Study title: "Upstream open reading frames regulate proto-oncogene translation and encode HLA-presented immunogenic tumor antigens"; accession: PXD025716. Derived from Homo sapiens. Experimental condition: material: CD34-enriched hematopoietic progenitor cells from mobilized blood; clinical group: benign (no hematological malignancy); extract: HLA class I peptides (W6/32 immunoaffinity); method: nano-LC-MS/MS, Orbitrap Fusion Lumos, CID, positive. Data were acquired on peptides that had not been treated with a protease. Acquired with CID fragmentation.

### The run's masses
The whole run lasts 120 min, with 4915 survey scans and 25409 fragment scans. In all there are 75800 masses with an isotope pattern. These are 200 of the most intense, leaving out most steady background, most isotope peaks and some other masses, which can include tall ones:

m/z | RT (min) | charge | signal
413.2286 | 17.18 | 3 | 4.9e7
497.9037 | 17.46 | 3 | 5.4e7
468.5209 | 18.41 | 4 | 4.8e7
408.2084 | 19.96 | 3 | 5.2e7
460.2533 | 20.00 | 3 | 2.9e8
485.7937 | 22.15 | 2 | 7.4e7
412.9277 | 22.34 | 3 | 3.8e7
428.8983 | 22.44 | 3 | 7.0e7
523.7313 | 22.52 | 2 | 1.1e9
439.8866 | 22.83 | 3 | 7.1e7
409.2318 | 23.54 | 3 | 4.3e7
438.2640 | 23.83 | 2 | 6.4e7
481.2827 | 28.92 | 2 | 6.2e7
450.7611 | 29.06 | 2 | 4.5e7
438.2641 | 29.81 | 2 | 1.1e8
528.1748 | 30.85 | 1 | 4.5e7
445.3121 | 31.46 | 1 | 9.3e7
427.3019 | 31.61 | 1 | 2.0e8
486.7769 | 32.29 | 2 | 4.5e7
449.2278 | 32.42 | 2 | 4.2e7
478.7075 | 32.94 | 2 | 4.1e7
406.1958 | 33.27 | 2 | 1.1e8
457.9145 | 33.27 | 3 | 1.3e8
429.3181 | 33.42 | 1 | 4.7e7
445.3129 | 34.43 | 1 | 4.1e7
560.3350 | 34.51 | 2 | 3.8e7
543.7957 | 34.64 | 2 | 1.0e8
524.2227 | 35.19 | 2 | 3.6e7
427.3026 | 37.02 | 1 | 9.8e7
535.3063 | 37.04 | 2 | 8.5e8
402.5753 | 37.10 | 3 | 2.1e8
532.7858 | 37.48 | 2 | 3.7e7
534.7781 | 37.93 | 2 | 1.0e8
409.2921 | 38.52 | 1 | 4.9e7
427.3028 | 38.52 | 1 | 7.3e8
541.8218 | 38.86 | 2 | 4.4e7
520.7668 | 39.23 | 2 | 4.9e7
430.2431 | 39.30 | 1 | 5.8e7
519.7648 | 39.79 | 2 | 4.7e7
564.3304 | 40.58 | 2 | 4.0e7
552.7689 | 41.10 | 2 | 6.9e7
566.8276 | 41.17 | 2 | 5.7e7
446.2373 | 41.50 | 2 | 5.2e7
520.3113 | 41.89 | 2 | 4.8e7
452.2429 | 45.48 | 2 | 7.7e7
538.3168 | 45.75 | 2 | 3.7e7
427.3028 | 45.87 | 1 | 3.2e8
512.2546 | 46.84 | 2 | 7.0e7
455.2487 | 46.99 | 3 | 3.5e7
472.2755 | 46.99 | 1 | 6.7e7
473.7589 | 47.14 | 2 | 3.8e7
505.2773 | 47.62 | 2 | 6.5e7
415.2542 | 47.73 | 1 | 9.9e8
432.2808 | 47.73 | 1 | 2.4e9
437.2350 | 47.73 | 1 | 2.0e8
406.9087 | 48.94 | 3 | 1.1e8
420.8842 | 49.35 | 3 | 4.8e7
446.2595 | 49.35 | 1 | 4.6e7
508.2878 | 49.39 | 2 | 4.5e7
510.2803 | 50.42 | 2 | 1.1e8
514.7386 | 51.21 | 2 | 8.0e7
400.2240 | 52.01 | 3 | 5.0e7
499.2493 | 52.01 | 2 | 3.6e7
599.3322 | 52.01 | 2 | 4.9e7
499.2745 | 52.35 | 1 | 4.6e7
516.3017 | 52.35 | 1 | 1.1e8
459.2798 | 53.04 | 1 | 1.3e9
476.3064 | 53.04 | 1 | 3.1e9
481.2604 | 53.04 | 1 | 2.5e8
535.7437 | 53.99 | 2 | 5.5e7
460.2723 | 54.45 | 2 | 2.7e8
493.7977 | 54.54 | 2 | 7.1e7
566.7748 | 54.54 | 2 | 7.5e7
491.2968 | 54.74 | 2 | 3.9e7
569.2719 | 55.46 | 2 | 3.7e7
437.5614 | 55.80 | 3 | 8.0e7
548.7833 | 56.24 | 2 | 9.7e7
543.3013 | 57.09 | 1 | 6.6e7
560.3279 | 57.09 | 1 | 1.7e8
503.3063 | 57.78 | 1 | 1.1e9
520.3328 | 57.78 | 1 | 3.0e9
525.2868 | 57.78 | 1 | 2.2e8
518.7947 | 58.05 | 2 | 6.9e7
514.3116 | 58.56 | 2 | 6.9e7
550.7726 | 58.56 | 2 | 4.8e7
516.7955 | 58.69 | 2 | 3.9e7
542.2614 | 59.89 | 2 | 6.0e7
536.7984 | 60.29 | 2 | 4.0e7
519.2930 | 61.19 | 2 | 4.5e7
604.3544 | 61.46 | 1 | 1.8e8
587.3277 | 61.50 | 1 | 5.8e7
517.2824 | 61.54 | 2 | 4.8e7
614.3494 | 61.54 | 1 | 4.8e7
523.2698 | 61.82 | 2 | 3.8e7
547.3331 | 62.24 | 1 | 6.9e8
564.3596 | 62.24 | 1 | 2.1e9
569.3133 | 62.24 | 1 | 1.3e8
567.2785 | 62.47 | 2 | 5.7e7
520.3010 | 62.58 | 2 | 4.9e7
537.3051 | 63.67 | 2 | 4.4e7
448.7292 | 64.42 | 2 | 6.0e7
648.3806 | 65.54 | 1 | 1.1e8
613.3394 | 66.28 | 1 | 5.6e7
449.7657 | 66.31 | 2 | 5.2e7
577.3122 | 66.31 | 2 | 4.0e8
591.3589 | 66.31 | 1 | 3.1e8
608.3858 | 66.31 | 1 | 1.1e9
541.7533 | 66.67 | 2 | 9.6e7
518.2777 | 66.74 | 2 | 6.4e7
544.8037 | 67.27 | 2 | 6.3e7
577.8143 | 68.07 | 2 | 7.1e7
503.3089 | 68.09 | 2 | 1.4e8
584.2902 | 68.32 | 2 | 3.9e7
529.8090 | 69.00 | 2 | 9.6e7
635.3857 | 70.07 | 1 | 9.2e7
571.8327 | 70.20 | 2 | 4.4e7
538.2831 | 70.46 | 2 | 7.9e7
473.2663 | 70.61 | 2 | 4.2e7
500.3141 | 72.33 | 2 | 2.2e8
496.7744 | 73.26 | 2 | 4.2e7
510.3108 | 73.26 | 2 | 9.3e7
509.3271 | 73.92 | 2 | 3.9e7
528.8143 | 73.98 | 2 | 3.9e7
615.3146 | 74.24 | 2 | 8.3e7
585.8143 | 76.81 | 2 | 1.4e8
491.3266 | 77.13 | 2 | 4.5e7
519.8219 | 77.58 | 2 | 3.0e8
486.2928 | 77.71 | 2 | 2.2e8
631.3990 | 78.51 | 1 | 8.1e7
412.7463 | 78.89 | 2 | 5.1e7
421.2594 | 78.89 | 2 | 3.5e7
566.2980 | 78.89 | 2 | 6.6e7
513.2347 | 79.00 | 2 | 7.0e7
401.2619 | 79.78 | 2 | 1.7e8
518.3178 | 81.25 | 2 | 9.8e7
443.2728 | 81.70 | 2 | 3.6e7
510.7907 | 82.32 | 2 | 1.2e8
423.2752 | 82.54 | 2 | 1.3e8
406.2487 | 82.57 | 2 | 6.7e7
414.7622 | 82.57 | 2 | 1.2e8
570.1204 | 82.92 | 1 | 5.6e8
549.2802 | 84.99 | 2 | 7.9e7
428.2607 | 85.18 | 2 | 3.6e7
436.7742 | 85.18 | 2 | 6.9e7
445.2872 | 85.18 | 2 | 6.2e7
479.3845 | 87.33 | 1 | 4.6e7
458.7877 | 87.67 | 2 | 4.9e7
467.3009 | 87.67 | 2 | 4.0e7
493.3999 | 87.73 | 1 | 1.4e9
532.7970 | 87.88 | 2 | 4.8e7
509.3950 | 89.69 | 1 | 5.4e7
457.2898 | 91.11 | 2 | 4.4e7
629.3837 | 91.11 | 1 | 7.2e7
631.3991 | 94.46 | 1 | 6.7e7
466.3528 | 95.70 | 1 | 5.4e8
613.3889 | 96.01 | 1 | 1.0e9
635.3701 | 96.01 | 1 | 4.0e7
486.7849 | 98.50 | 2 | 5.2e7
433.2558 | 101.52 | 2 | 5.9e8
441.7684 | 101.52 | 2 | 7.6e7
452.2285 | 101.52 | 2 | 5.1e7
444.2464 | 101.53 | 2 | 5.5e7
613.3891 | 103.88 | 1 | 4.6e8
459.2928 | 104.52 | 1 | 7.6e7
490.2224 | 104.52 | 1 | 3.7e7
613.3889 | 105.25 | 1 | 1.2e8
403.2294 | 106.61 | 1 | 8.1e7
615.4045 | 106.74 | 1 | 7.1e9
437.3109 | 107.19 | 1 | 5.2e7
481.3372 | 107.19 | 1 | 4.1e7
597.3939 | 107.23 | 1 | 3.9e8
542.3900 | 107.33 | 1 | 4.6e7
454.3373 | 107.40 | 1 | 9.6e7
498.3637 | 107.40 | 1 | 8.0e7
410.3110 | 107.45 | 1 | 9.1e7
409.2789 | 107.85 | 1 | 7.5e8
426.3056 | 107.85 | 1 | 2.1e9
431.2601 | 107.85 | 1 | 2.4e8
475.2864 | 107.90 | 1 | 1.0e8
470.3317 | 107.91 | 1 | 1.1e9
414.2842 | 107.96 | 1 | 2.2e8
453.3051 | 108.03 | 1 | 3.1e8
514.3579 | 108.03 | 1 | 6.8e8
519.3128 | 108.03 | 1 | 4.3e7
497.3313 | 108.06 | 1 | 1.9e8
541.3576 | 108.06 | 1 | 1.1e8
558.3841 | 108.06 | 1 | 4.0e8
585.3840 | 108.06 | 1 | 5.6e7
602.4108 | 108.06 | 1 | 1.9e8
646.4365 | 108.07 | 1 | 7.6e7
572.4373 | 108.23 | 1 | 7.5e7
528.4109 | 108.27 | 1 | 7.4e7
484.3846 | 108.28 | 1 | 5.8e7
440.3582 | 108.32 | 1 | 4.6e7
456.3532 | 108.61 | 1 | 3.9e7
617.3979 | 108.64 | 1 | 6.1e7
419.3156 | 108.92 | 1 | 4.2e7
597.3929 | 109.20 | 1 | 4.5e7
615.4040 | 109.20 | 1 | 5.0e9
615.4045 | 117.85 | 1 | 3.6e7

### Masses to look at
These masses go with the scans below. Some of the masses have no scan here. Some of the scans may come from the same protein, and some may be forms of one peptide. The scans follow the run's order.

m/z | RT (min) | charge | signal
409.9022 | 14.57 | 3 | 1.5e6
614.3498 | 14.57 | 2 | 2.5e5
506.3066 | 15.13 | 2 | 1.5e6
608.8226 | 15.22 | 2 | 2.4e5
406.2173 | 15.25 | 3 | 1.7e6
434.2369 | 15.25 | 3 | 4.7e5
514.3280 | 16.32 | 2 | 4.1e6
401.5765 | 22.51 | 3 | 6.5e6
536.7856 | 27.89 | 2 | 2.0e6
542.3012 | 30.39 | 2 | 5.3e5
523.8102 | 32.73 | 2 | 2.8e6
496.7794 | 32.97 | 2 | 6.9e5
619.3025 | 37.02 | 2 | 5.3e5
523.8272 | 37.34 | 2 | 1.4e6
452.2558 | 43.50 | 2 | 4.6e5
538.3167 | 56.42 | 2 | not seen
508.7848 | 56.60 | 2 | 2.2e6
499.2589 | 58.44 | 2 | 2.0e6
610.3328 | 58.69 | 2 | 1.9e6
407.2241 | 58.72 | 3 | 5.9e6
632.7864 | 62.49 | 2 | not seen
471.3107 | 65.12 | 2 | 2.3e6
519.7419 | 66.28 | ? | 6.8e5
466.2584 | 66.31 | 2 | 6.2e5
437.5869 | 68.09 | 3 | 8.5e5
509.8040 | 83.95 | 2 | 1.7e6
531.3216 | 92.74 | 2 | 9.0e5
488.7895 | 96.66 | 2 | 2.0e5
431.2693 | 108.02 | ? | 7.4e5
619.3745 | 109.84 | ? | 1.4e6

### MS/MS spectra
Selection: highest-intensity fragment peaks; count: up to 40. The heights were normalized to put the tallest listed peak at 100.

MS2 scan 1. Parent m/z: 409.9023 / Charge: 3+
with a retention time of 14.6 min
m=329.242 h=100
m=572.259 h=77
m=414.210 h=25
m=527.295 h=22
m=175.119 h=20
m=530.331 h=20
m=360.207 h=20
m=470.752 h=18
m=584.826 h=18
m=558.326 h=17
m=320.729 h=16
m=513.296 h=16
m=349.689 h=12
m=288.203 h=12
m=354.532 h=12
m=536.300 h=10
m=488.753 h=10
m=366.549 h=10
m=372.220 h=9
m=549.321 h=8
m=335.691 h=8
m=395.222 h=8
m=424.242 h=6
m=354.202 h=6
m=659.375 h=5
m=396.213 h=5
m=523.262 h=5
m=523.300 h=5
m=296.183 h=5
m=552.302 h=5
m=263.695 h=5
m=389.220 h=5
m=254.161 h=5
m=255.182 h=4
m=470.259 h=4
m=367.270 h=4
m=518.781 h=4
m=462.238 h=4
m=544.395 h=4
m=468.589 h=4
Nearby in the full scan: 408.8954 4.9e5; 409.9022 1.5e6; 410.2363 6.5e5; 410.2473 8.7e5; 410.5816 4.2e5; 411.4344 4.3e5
Candidates:
1. RRQQEEILR	confident
Protein: GRB10-interacting GYF protein 2 (GIGYF2, Q6Y7W6)
Assigned peaks: 175.119 -> y1; 288.203 -> y2; 296.183 -> b2-NH3; 349.689 -> b5(2+); 414.210 -> b6(2+); 424.242 -> b3-NH3; 462.238 -> b7-NH3(2+); 470.752 -> b7(2+); 518.781 -> b8-NH3(2+); 527.295 -> b8(2+); 530.331 -> y4; 536.300 -> y8(2+); 552.302 -> b4-NH3; 659.375 -> y5

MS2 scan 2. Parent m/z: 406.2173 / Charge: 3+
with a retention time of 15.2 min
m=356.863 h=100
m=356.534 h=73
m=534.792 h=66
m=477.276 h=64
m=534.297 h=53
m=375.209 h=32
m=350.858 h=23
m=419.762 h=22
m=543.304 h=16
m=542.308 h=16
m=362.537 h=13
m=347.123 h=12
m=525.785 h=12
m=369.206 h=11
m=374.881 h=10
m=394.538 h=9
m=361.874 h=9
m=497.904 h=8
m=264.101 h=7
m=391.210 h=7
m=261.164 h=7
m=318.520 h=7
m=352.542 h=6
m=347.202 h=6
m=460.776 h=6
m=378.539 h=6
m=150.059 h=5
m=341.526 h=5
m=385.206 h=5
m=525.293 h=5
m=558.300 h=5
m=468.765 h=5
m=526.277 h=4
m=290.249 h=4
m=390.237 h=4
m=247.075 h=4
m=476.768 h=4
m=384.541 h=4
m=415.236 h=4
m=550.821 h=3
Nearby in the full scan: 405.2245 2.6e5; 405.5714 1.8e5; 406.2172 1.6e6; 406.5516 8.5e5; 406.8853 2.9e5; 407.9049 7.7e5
Candidates:
1. RRKFLHDNM	probable
Protein: DNA ligase 3 (LIG3, P49916)
Assigned peaks: 150.059 -> y1; 247.075 -> y2-NH3; 264.101 -> y2; 419.762 -> b6(2+); 468.765 -> b7-NH3(2+); 477.276 -> b7(2+); 525.293 -> b8-H2O(2+); 525.785 -> b8-NH3(2+); 534.297 -> b8(2+)

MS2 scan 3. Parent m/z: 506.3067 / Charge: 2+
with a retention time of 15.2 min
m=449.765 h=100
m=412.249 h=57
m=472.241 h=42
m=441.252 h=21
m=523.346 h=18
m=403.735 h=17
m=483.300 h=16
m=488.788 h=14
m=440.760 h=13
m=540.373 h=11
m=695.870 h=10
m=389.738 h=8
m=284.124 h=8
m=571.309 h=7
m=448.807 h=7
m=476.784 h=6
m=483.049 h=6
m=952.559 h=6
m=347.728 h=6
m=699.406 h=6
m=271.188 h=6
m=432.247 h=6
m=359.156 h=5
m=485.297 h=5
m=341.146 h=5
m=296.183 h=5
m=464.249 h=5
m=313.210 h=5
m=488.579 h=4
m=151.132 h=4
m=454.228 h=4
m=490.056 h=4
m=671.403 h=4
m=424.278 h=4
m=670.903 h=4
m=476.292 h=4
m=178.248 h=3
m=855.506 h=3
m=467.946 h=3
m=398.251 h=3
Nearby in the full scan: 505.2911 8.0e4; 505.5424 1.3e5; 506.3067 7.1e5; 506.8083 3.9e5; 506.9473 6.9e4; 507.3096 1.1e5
Candidates:
1. RRKVPGEGL	confident
Protein: DnaJ homolog subfamily B member 1 (DNAJB1, P25685)
Assigned peaks: 284.124 -> int. PGE; 296.183 -> b2-NH3; 313.210 -> b2; 341.146 -> int. PGEG; 347.728 -> b6(2+); 403.735 -> b7-NH3(2+); 412.249 -> b7(2+); 424.278 -> b3-NH3; 432.247 -> b8-NH3(2+); 440.760 -> b8(2+); 454.228 -> y5-H2O; 472.241 -> y5; 523.346 -> b4-NH3; 540.373 -> b4; 571.309 -> y6; 699.406 -> y7; 855.506 -> y8

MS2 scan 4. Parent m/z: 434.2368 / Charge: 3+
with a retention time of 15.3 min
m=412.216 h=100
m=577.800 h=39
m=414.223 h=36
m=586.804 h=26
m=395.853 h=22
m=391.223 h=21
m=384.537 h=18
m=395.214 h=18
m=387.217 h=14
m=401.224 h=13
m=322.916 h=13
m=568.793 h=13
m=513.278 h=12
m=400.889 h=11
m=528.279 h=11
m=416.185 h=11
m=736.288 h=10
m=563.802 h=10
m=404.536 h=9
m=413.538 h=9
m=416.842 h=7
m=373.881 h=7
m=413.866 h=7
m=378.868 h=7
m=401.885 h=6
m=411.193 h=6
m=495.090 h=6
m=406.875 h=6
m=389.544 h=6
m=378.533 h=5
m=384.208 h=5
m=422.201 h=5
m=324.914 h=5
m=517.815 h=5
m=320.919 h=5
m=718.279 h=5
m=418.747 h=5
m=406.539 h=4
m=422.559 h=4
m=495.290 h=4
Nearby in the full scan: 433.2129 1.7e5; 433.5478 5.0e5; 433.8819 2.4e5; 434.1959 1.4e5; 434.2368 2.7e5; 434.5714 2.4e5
Candidates:
1. ERIEINRNEK	probable
Protein: Proliferation marker protein Ki-67 (MKI67, P46013)
Assigned peaks: 387.217 -> y6(2+); 391.223 -> y9(3+); 513.278 -> b8(2+); 528.279 -> b4; 568.793 -> b9-H2O(2+); 577.800 -> b9(2+)

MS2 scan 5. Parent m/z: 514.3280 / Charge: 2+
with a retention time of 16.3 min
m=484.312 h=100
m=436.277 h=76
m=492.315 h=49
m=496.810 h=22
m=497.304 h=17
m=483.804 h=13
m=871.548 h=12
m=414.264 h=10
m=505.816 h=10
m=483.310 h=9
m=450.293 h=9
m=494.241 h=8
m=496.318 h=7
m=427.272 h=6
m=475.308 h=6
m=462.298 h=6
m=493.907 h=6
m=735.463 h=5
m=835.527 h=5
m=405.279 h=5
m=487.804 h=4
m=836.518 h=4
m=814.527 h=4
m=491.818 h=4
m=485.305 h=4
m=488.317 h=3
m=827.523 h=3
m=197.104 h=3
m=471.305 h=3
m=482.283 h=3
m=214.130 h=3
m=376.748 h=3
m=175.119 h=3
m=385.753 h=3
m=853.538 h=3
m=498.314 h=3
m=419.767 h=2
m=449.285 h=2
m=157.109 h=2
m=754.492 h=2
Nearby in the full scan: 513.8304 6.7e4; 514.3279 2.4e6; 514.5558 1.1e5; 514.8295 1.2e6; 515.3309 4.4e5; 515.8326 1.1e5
Candidates:
1. GRIGRLVTR	probable
Protein: Glyceraldehyde-3-phosphate dehydrogenase (GAPDH, P04406)
Assigned peaks: 157.109 -> y1-H2O; 175.119 -> y1; 197.104 -> b2-NH3; 214.130 -> b2; 376.748 -> b7(2+); 427.272 -> b8(2+); 488.317 -> y4; 505.816 -> p-NH3(2+); 735.463 -> b7-NH3; 814.527 -> y7; 835.527 -> b8-H2O; 836.518 -> b8-NH3; 853.538 -> b8

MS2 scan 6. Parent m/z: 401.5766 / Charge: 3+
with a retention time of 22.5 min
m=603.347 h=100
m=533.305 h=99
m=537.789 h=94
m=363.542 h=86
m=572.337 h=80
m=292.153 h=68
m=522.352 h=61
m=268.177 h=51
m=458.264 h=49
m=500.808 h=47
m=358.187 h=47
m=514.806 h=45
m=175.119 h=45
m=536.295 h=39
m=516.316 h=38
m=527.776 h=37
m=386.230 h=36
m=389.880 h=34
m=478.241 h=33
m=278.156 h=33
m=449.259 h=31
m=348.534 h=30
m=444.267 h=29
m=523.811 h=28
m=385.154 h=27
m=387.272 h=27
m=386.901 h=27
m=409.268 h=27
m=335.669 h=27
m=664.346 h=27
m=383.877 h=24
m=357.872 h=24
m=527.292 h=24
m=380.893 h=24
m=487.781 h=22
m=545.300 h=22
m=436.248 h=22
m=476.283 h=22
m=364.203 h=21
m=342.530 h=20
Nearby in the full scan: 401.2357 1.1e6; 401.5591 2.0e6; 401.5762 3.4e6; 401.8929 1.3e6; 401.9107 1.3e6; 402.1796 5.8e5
Candidates:
1. RRILMGSTLR	confident
Protein: cAMP-dependent protein kinase type I-alpha regulatory subunit (PRKAR1A, P10644) (or a close relative)
Assigned peaks: 175.119 -> y1; 409.268 -> b3-NH3; 449.259 -> b8-H2O(2+); 458.264 -> b8(2+); 476.283 -> y4; 514.806 -> b9(2+); 522.352 -> b4-NH3; 523.811 -> y9(2+); 533.305 -> y5; 664.346 -> y6

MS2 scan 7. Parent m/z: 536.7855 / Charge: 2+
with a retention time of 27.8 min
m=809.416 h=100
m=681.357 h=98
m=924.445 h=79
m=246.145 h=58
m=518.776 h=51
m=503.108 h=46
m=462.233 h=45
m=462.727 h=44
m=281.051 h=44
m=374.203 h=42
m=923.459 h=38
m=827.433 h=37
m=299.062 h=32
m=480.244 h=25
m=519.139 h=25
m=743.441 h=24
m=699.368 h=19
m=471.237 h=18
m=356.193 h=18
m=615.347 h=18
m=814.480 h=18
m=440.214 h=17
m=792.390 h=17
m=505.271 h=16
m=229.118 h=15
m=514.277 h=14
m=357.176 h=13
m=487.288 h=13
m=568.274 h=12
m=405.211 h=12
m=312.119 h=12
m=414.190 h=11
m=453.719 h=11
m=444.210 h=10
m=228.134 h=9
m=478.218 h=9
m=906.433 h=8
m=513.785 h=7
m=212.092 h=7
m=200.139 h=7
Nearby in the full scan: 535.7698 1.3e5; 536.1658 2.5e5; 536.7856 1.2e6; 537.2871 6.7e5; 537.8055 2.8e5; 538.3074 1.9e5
Candidates:
1. EEAKQIQNL	confident
Protein: cAMP-dependent protein kinase type I-alpha regulatory subunit (PRKAR1A, P10644)
Assigned peaks: 200.139 -> int. AK; 228.134 -> y2-H2O; 229.118 -> y2-NH3; 246.145 -> y2; 312.119 -> b3-H2O; 356.193 -> y3-H2O; 357.176 -> y3-NH3; 374.203 -> y3; 405.211 -> b7-H2O(2+); 440.214 -> b4-H2O; 462.233 -> b8-H2O(2+); 462.727 -> b8-NH3(2+); 471.237 -> b8(2+); 487.288 -> y4; 568.274 -> b5-H2O; 615.347 -> y5; 681.357 -> b6-H2O; 699.368 -> b6; 743.441 -> y6; 809.416 -> b7-H2O; 814.480 -> y7; 827.433 -> b7; 923.459 -> b8-H2O; 924.445 -> b8-NH3

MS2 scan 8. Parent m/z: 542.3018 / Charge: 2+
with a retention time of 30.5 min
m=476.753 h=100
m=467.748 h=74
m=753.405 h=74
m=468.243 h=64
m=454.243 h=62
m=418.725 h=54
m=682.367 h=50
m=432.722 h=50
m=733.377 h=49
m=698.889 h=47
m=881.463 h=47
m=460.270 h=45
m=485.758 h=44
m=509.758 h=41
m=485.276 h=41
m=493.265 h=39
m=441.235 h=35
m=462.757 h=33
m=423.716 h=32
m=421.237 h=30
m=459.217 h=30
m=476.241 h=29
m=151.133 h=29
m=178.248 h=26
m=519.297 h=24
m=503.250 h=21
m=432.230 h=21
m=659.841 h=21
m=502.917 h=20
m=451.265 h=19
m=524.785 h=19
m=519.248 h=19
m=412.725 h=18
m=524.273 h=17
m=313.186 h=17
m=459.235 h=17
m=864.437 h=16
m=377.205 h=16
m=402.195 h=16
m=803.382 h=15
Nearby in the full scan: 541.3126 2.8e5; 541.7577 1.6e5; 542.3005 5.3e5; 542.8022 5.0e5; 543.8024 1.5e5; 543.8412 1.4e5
Candidates:
1. SRKYFAQAL	confident
Protein: ER membrane protein complex subunit 2 (EMC2, Q15006)
Assigned peaks: 313.186 -> y3-H2O; 377.205 -> b6(2+); 432.230 -> b7-H2O(2+); 432.722 -> b7-NH3(2+); 441.235 -> b7(2+); 467.748 -> b8-H2O(2+); 468.243 -> b8-NH3(2+); 476.753 -> b8(2+); 682.367 -> b5; 753.405 -> b6; 864.437 -> b7-NH3; 881.463 -> b7

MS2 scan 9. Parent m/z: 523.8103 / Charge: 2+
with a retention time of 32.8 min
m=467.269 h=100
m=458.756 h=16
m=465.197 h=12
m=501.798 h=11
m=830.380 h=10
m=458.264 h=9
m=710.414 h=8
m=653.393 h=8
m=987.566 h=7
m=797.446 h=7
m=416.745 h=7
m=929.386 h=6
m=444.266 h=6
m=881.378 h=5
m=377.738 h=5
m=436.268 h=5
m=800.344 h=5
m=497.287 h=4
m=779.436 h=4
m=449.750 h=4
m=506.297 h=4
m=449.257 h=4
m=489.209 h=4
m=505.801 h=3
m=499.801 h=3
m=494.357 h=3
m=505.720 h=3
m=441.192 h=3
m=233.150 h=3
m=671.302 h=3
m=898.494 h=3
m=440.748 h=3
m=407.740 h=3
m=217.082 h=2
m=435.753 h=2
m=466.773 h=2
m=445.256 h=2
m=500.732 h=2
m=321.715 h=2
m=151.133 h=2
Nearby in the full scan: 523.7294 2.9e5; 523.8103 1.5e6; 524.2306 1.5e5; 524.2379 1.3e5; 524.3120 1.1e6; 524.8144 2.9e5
Candidates:
1. RRILMGSTL	probable
Protein: cAMP-dependent protein kinase type I-alpha regulatory subunit (PRKAR1A, P10644) (or a close relative)
Assigned peaks: 233.150 -> y2; 407.740 -> b7(2+); 449.257 -> b8-H2O(2+); 449.750 -> b8-NH3(2+); 458.264 -> b8(2+); 653.393 -> b5-NH3; 710.414 -> b6-NH3; 797.446 -> b7-NH3; 898.494 -> b8-NH3

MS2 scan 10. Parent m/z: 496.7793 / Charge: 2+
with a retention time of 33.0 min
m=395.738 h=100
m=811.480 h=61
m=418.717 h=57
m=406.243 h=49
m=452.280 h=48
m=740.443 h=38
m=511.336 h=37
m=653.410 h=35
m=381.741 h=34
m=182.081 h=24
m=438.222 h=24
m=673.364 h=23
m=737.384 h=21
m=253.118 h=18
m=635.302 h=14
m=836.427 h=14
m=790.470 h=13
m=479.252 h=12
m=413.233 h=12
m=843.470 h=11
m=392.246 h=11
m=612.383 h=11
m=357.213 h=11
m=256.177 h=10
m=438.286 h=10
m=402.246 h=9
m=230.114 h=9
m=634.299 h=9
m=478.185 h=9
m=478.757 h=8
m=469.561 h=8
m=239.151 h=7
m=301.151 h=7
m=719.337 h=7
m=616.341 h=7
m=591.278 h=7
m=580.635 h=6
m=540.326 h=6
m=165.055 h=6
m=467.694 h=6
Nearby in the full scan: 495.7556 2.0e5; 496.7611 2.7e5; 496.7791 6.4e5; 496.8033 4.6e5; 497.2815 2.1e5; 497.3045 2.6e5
Candidates:
1. VRVGVTQAY	confident
Protein: HEAT repeat-containing protein 5B (HEATR5B, Q9P2D3) (or a close relative)
Assigned peaks: 182.081 -> y1; 239.151 -> b2-NH3; 253.118 -> y2; 256.177 -> b2; 301.151 -> int. TQA; 357.213 -> int. VGVT; 406.243 -> b8(2+); 511.336 -> b5; 612.383 -> b6; 737.384 -> y7; 740.443 -> b7; 811.480 -> b8
Likely interfering peptide: GVYGDVQRV, charge 2, m/z 496.76; its peaks: 402.246 -> y3; 591.278 -> b6; 616.341 -> y5; 673.364 -> y6; 719.337 -> b7; 836.427 -> y7

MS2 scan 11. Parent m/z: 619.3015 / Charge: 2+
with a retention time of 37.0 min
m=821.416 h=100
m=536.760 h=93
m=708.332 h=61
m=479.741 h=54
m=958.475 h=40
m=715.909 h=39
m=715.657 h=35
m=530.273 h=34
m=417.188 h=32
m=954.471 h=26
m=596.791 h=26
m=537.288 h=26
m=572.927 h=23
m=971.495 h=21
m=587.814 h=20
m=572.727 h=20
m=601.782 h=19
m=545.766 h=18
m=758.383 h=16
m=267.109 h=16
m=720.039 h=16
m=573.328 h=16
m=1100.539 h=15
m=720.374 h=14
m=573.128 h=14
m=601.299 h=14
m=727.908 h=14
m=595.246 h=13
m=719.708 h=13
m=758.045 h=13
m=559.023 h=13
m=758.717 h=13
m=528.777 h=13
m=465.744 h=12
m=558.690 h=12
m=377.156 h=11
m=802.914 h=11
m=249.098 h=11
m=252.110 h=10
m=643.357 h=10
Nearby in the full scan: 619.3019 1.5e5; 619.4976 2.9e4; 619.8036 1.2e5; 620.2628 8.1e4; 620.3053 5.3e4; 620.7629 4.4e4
Candidates:
1. HEQEAILHNF	confident
Protein: Proliferation marker protein Ki-67 (MKI67, P46013)
Assigned peaks: 249.098 -> b2-H2O; 252.110 -> int. HN; 267.109 -> b2; 377.156 -> b3-H2O; 417.188 -> y3; 479.741 -> b8(2+); 530.273 -> y4; 536.760 -> b9(2+); 595.246 -> b5; 643.357 -> y5; 708.332 -> b6; 821.416 -> b7; 954.471 -> y8-NH3; 958.475 -> b8; 971.495 -> y8; 1100.539 -> y9

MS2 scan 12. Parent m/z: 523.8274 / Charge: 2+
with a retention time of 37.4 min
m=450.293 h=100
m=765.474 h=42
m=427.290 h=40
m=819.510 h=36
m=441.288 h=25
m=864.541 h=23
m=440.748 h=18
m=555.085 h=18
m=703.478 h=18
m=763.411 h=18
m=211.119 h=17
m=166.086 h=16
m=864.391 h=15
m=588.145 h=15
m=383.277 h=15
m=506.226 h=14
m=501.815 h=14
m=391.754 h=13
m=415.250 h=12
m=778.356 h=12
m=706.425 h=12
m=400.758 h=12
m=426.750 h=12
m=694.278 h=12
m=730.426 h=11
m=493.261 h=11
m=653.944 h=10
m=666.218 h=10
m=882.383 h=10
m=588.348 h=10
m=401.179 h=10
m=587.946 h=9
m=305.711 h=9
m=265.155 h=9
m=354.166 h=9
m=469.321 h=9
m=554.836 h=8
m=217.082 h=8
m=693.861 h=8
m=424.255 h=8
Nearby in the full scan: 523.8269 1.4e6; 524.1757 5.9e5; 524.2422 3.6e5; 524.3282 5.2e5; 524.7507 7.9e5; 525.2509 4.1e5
Candidates:
1. ARIIRTAVF	confident
Protein: Major vault protein (MVP, Q14764)
Assigned peaks: 166.086 -> y1; 211.119 -> b2-NH3; 265.155 -> y2; 305.711 -> b5(2+); 383.277 -> int. RII; 391.754 -> b7(2+); 441.288 -> b8(2+); 706.425 -> y6; 765.474 -> b7-NH3; 819.510 -> y7; 864.541 -> b8-NH3

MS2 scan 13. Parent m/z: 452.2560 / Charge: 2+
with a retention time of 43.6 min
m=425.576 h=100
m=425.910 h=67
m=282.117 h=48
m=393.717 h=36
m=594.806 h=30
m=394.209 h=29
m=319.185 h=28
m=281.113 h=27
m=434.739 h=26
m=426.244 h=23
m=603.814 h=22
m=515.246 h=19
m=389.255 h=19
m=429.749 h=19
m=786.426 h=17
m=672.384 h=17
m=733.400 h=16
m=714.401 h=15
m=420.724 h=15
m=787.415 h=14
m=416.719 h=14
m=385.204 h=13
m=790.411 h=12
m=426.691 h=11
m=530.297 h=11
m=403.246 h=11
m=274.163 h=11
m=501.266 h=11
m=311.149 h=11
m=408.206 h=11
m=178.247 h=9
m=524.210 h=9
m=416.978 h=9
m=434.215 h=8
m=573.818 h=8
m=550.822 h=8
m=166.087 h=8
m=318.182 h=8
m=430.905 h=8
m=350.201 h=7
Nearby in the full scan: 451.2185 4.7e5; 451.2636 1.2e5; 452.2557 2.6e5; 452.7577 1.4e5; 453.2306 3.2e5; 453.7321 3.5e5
Candidates:
1. FRVPTANV	probable
Protein: Glyceraldehyde-3-phosphate dehydrogenase (GAPDH, P04406)
Assigned peaks: 385.204 -> b7-NH3(2+); 393.717 -> b7(2+); 403.246 -> b3; 501.266 -> y5; 672.384 -> b6; 786.426 -> b7

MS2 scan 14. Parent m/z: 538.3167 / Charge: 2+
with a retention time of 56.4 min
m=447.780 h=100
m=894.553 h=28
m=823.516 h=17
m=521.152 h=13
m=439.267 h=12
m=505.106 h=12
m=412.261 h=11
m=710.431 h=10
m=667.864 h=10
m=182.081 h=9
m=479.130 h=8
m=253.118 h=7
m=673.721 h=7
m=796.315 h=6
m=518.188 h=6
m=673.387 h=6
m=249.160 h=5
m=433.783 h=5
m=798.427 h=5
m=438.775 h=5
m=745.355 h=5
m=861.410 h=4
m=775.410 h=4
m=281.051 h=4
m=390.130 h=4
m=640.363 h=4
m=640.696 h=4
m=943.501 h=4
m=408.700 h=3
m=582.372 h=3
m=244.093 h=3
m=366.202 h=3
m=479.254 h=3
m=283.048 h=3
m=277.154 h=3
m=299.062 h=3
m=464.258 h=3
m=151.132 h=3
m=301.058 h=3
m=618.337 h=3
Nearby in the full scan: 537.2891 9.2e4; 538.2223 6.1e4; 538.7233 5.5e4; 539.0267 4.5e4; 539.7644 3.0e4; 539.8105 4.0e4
Candidates:
1. ARLQLQLAY	probable
Protein: Major vault protein (MVP, Q14764)
Assigned peaks: 182.081 -> y1; 253.118 -> y2; 366.202 -> y3; 412.261 -> b7(2+); 438.775 -> b8-H2O(2+); 439.267 -> b8-NH3(2+); 447.780 -> b8(2+); 582.372 -> b5; 710.431 -> b6; 823.516 -> b7; 894.553 -> b8

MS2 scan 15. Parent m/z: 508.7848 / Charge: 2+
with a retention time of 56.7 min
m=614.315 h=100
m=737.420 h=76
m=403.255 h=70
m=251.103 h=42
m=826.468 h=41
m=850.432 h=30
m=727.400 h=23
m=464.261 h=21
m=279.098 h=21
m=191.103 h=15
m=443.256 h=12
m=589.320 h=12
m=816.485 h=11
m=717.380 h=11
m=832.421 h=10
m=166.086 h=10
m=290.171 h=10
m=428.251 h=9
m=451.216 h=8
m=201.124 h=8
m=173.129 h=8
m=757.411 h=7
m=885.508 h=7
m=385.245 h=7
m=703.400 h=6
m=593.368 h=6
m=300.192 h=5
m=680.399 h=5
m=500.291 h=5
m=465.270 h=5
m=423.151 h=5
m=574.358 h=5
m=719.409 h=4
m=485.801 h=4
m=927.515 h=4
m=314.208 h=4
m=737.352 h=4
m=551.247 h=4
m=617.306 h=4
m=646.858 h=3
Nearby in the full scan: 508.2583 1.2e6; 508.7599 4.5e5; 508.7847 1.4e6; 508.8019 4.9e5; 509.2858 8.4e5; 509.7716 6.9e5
Candidates:
1. SLVQGELVTA	confident
Protein: Alpha-adducin (ADD1, P35611)
Assigned peaks: 173.129 -> a2; 191.103 -> y2; 201.124 -> b2; 290.171 -> y3; 300.192 -> b3; 314.208 -> int. LVT; 385.245 -> y4-H2O; 403.255 -> y4; 428.251 -> b4; 589.320 -> y6; 614.315 -> b6; 717.380 -> y7; 727.400 -> b7; 826.468 -> b8; 927.515 -> b9
Likely interfering peptide: DYGSKVSLF, charge 2, m/z 508.26; its peaks: 166.086 -> y1; 279.098 -> b2; 423.151 -> b4; 465.270 -> y4; 551.247 -> b5; 593.368 -> y5; 680.399 -> y6; 737.352 -> b7; 737.420 -> y7; 850.432 -> b8

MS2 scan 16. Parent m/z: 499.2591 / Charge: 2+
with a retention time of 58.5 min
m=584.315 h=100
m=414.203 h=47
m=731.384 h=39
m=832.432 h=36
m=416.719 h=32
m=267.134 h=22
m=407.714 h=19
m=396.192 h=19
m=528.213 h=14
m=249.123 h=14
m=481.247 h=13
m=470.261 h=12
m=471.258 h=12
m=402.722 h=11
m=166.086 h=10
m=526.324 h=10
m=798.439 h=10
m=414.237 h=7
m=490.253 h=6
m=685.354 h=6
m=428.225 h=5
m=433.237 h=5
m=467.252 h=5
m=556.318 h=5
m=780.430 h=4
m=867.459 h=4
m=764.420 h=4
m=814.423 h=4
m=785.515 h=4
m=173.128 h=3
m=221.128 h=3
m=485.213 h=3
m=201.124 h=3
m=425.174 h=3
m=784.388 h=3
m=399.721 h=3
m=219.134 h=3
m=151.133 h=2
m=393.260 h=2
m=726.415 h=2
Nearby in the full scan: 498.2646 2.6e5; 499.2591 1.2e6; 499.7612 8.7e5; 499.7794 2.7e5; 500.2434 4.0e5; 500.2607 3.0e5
Candidates:
1. GRDVGVFTF	confident
Protein: F-box only protein 11 (FBXO11, Q86XK2)
Assigned peaks: 166.086 -> y1; 249.123 -> y2-H2O; 267.134 -> y2; 396.192 -> y3-H2O; 407.714 -> b8-H2O(2+); 414.203 -> y3; 416.719 -> b8(2+); 428.225 -> b4; 490.253 -> p-H2O(2+); 556.318 -> a6; 584.315 -> b6; 731.384 -> b7; 784.388 -> y7; 814.423 -> b8-H2O; 832.432 -> b8

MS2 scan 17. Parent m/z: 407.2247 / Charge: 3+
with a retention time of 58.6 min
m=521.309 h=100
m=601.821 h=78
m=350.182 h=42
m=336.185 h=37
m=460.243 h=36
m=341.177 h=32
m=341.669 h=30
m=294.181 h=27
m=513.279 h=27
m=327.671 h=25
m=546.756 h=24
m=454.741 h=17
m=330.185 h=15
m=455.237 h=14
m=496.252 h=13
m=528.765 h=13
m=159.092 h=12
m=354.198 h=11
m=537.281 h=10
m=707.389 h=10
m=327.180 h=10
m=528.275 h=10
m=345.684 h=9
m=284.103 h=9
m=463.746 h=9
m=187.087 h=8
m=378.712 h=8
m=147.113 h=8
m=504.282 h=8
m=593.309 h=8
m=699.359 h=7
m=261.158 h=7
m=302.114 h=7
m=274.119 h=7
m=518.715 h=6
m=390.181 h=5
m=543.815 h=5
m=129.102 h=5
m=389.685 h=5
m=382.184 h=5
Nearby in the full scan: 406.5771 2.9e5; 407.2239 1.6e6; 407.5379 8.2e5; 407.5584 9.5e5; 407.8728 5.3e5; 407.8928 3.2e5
Candidates:
1. QRDLWNIFK	confident
Protein: L-selectin (SELL, P14151)
Assigned peaks: 129.102 -> y1-H2O; 147.113 -> y1; 159.092 -> immonium W; 261.158 -> y4(2+); 294.181 -> y2; 341.177 -> b5-H2O(2+); 341.669 -> b5-NH3(2+); 345.684 -> y5-NH3(2+); 350.182 -> b5(2+); 354.198 -> y5(2+); 382.184 -> b3-H2O; 454.741 -> b7-H2O(2+); 455.237 -> b7-NH3(2+); 463.746 -> b7(2+); 496.252 -> b4-NH3; 504.282 -> y4-NH3; 513.279 -> b4; 521.309 -> y4; 528.275 -> b8-H2O(2+); 528.765 -> b8-NH3(2+); 537.281 -> b8(2+); 699.359 -> b5; 707.389 -> y5

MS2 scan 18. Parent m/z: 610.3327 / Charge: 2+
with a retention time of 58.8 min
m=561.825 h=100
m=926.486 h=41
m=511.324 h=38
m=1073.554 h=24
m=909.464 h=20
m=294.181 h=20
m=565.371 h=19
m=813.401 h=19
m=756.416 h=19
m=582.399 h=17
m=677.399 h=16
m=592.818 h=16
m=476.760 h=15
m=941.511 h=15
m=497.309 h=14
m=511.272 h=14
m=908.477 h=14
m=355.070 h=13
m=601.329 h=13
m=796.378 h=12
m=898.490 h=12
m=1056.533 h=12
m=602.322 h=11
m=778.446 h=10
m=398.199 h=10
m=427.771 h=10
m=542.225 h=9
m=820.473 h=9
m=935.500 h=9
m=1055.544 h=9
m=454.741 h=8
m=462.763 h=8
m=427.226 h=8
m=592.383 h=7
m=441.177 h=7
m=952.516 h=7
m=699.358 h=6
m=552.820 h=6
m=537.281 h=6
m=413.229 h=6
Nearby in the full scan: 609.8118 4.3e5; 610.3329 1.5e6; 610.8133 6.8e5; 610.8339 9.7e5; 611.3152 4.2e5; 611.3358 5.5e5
The same neutral mass as scan 17, at another charge and at about the same time. Recurring here: scan 17's b5, b8(2+) and y2.
Candidates:
1. QRDLWNIFK	confident
Protein: L-selectin (SELL, P14151)
Assigned peaks: 294.181 -> y2; 398.199 -> b6-H2O(2+); 454.741 -> b7-H2O(2+); 537.281 -> b8(2+); 601.329 -> p-H2O(2+); 699.358 -> b5; 796.378 -> b6-NH3; 813.401 -> b6; 820.473 -> y6; 898.490 -> a7; 908.477 -> b7-H2O; 909.464 -> b7-NH3; 926.486 -> b7; 935.500 -> y7; 1055.544 -> b8-H2O; 1056.533 -> b8-NH3; 1073.554 -> b8

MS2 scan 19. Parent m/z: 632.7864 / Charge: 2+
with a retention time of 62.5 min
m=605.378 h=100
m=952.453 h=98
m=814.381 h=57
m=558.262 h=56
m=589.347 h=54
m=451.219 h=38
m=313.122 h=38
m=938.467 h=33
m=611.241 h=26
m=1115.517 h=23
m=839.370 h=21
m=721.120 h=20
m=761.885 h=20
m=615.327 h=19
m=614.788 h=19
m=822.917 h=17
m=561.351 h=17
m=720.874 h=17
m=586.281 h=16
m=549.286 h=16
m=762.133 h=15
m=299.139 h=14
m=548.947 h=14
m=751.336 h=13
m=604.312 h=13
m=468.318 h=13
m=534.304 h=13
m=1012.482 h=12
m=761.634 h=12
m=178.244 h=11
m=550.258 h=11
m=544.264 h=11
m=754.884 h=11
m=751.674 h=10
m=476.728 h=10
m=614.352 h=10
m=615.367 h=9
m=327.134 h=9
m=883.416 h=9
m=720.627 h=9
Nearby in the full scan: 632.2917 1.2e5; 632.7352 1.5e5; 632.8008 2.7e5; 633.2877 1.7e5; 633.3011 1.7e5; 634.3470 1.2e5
Candidates:
1. GRFDEAYIYM	probable
Protein: Tetratricopeptide repeat protein 19, mitochondrial (TTC19, Q6DKK2)
Assigned peaks: 313.122 -> y2; 476.728 -> b8(2+); 558.262 -> b9(2+); 839.370 -> b7; 952.453 -> b8; 1115.517 -> b9

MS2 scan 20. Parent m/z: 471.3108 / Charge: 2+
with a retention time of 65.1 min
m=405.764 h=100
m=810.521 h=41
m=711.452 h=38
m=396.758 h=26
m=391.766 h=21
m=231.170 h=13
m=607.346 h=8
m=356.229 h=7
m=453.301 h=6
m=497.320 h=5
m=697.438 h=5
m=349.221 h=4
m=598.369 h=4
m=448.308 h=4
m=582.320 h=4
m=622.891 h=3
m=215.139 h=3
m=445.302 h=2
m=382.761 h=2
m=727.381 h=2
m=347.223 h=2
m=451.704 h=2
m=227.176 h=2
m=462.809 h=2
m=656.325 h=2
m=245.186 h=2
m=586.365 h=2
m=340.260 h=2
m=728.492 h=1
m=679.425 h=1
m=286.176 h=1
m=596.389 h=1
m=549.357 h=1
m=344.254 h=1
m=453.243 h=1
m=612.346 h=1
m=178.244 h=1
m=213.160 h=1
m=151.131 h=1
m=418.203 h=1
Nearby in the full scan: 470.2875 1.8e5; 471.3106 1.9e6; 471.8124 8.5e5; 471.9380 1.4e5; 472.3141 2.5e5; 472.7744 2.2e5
Candidates:
1. GRIGLTIVI	likely
2. GRVLAVTLL	unlikely
More than one sequence is compatible with the scan.
Protein: Choline/ethanolamine transporter FLVCR2 (FLVCR2, Q9UPI3), if the peptide is right
Assigned peaks (top candidate): 213.160 -> y2-H2O; 215.139 -> int. LT; 231.170 -> y2; 344.254 -> y3; 347.223 -> b7-H2O(2+); 356.229 -> b7(2+); 396.758 -> b8-H2O(2+); 405.764 -> b8(2+); 445.302 -> y4; 497.320 -> b5; 598.369 -> b6; 711.452 -> b7; 728.492 -> y7; 810.521 -> b8

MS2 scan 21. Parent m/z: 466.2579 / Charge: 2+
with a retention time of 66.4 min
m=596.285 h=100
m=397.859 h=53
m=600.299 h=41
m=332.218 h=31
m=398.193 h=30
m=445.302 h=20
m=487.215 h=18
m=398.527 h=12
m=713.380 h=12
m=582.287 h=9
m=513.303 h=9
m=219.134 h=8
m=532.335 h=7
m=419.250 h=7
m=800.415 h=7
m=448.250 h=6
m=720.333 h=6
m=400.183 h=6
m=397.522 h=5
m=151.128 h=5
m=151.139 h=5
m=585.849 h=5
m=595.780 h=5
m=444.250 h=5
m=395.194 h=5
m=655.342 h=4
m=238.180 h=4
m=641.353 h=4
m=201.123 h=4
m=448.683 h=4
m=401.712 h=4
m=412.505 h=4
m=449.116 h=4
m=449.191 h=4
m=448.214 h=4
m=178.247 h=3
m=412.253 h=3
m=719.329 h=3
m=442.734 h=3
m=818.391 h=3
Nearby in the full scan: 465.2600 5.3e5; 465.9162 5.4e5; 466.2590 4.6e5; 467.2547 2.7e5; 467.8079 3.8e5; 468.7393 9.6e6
Candidates:
1. AEQASILSL	likely
2. GQVDSLLSI	unlikely
More than one sequence is compatible with the scan.
Protein: Interleukin enhancer-binding factor 2 (ILF2, Q12905), if the peptide is right
Assigned peaks (top candidate): 201.123 -> y2-H2O; 219.134 -> y2; 332.218 -> y3; 400.183 -> b4; 445.302 -> y4; 487.215 -> b5; 532.335 -> y5; 582.287 -> b6-H2O; 600.299 -> b6; 713.380 -> b7; 800.415 -> b8

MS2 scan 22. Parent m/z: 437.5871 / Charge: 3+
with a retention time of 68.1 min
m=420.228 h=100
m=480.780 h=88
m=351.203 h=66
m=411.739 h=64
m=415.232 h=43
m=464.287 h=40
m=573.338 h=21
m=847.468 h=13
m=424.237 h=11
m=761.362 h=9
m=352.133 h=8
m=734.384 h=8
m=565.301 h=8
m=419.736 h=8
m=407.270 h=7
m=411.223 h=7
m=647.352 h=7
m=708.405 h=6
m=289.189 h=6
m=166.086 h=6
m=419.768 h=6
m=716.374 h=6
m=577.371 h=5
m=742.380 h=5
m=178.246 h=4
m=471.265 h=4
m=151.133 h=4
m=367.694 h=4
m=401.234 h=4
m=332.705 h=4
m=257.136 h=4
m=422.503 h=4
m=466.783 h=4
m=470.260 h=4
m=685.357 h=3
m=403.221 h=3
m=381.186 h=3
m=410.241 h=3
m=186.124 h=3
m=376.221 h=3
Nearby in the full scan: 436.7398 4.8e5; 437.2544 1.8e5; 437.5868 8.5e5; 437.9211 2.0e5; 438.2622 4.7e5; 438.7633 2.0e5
Candidates:
1. RYLDVSILGKF	confident
Protein: N(6)-adenosine-methyltransferase catalytic subunit METTL3 (METTL3, Q86U44)
Assigned peaks: 166.086 -> y1; 186.124 -> int. GK; 289.189 -> y5(2+); 332.705 -> y6(2+); 351.203 -> y3; 367.694 -> b6(2+); 415.232 -> b7-H2O(2+); 424.237 -> b7(2+); 464.287 -> y4; 480.780 -> b8(2+); 573.338 -> b10(2+); 577.371 -> y5; 647.352 -> b5; 716.374 -> b6-H2O; 734.384 -> b6; 847.468 -> b7

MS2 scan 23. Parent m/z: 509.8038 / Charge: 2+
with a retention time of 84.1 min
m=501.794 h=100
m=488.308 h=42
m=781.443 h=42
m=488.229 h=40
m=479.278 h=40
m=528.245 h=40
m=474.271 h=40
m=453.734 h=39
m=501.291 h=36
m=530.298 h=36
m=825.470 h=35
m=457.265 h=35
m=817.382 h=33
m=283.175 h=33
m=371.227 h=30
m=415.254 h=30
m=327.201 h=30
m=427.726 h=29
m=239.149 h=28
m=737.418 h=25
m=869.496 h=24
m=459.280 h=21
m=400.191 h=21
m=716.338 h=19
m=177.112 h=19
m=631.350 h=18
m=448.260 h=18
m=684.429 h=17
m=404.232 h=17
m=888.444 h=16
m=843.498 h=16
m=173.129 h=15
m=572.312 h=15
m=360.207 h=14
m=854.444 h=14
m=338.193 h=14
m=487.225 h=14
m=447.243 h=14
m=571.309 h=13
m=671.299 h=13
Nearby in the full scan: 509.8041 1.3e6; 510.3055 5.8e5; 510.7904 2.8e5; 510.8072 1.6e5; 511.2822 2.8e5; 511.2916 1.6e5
Candidates: unidentified

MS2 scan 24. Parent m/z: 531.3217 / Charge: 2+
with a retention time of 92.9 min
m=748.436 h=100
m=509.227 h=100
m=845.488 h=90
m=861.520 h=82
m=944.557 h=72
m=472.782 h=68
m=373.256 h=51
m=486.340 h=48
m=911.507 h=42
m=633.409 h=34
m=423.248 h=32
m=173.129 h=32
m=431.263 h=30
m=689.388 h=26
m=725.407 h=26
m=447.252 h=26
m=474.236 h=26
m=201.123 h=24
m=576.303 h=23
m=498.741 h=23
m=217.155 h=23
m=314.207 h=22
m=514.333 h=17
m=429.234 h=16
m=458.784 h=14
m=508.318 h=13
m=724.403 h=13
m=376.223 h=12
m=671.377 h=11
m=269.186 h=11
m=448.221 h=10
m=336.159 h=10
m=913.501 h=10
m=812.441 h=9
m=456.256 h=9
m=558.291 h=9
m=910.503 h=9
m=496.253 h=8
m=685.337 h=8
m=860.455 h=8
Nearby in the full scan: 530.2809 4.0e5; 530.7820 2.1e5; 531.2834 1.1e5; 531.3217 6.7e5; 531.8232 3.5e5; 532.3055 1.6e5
Candidates:
1. SLIDFLRVV	confident
Protein: Tyrosine-protein phosphatase non-receptor type 9 (PTPN9, P43378)
Assigned peaks: 173.129 -> a2; 201.123 -> b2; 217.155 -> y2; 314.207 -> b3; 373.256 -> y3; 423.248 -> b7(2+); 429.234 -> b4; 431.263 -> y7(2+); 472.782 -> b8(2+); 486.340 -> y4; 558.291 -> b5-H2O; 576.303 -> b5; 633.409 -> y5; 671.377 -> b6-H2O; 689.388 -> b6; 748.436 -> y6; 845.488 -> b7; 861.520 -> y7; 944.557 -> b8

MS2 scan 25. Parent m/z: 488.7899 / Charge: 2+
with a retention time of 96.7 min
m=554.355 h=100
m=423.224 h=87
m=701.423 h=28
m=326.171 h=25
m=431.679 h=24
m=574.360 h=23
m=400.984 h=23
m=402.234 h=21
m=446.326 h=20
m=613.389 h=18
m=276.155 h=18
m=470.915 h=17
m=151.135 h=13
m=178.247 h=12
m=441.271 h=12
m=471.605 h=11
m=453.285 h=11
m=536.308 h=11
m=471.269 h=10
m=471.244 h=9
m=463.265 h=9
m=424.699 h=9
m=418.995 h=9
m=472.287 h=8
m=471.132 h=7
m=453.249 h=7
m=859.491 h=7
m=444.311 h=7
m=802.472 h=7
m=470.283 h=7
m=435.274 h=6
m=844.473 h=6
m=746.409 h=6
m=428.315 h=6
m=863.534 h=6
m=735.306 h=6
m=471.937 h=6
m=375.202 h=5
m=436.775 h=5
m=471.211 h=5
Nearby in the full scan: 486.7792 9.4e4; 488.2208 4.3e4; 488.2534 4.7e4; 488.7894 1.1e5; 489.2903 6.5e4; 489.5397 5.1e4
Candidates:
1. VLLDIFTGV	confident
Protein: DNA ligase 3 (LIG3, P49916)
Assigned peaks: 276.155 -> y3; 423.224 -> y4; 441.271 -> b4; 536.308 -> y5; 554.355 -> b5; 701.423 -> b6; 746.409 -> y7-H2O; 802.472 -> b7; 859.491 -> b8

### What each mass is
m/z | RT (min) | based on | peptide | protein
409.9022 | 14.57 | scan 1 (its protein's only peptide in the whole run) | RRQQEEILR | GIGYF2 (rests on one peptide)
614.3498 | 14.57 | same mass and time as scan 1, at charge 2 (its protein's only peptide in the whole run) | RRQQEEILR | GIGYF2 (rests on one peptide)
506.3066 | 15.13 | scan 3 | RRKVPGEGL | DNAJB1
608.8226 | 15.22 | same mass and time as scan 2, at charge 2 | RRKFLHDNM | LIG3
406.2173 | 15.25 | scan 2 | RRKFLHDNM | LIG3
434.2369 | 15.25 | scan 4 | ERIEINRNEK | MKI67
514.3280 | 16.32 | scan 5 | GRIGRLVTR | GAPDH
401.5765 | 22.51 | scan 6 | RRILMGSTLR | PRKAR1A (or a close relative)
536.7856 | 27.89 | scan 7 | EEAKQIQNL | PRKAR1A
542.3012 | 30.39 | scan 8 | SRKYFAQAL | EMC2
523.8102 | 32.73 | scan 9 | RRILMGSTL | PRKAR1A (or a close relative)
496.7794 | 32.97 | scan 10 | VRVGVTQAY | HEATR5B (or a close relative)
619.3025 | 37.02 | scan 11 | HEQEAILHNF | MKI67
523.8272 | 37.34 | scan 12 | ARIIRTAVF | MVP
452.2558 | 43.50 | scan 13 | FRVPTANV | GAPDH
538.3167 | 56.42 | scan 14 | ARLQLQLAY | MVP
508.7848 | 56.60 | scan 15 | SLVQGELVTA | ADD1
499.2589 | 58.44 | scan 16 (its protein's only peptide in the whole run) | GRDVGVFTF | FBXO11 (rests on one peptide)
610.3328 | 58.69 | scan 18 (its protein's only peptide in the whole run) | QRDLWNIFK | SELL (rests on one peptide)
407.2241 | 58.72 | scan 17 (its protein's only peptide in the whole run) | QRDLWNIFK | SELL (rests on one peptide)
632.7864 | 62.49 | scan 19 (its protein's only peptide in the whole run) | GRFDEAYIYM | TTC19 (rests on one peptide)
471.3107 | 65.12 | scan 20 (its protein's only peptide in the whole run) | GRIGLTIVI (uncertain) | FLVCR2, if the peptide is right (rests on one peptide)
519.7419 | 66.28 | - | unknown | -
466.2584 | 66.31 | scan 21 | AEQASILSL (uncertain) | ILF2, if the peptide is right
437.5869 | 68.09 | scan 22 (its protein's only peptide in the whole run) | RYLDVSILGKF | METTL3 (rests on one peptide)
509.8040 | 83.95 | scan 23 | unknown | -
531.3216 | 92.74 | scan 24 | SLIDFLRVV | PTPN9
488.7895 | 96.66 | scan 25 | VLLDIFTGV | LIG3
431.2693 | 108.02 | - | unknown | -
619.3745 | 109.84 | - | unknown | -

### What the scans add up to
- Scans 2 and 25: 2 peptides of DNA ligase 3 (LIG3, P49916). These scans cover residues 613-621 and 933-941 of its 1009 residues.
- Scans 4 and 11: 2 peptides of Proliferation marker protein Ki-67 (MKI67, P46013). These scans cover residues 54-63 and 3113-3122 of its 3256 residues.
- Scans 5 and 13: 2 peptides of Glyceraldehyde-3-phosphate dehydrogenase (GAPDH, P04406). These scans cover residues 12-20 and 233-240 of its 335 residues.
- Scans 6, 7 and 9: 3 peptides of cAMP-dependent protein kinase type I-alpha regulatory subunit (PRKAR1A, P10644). These scans cover residues 60-68 and 232-241 of its 381 residues. 2 of the peptides could also come from a close relative.
- Scans 12 and 14: 2 peptides of Major vault protein (MVP, Q14764). These scans cover residues 535-543 and 596-604 of its 893 residues.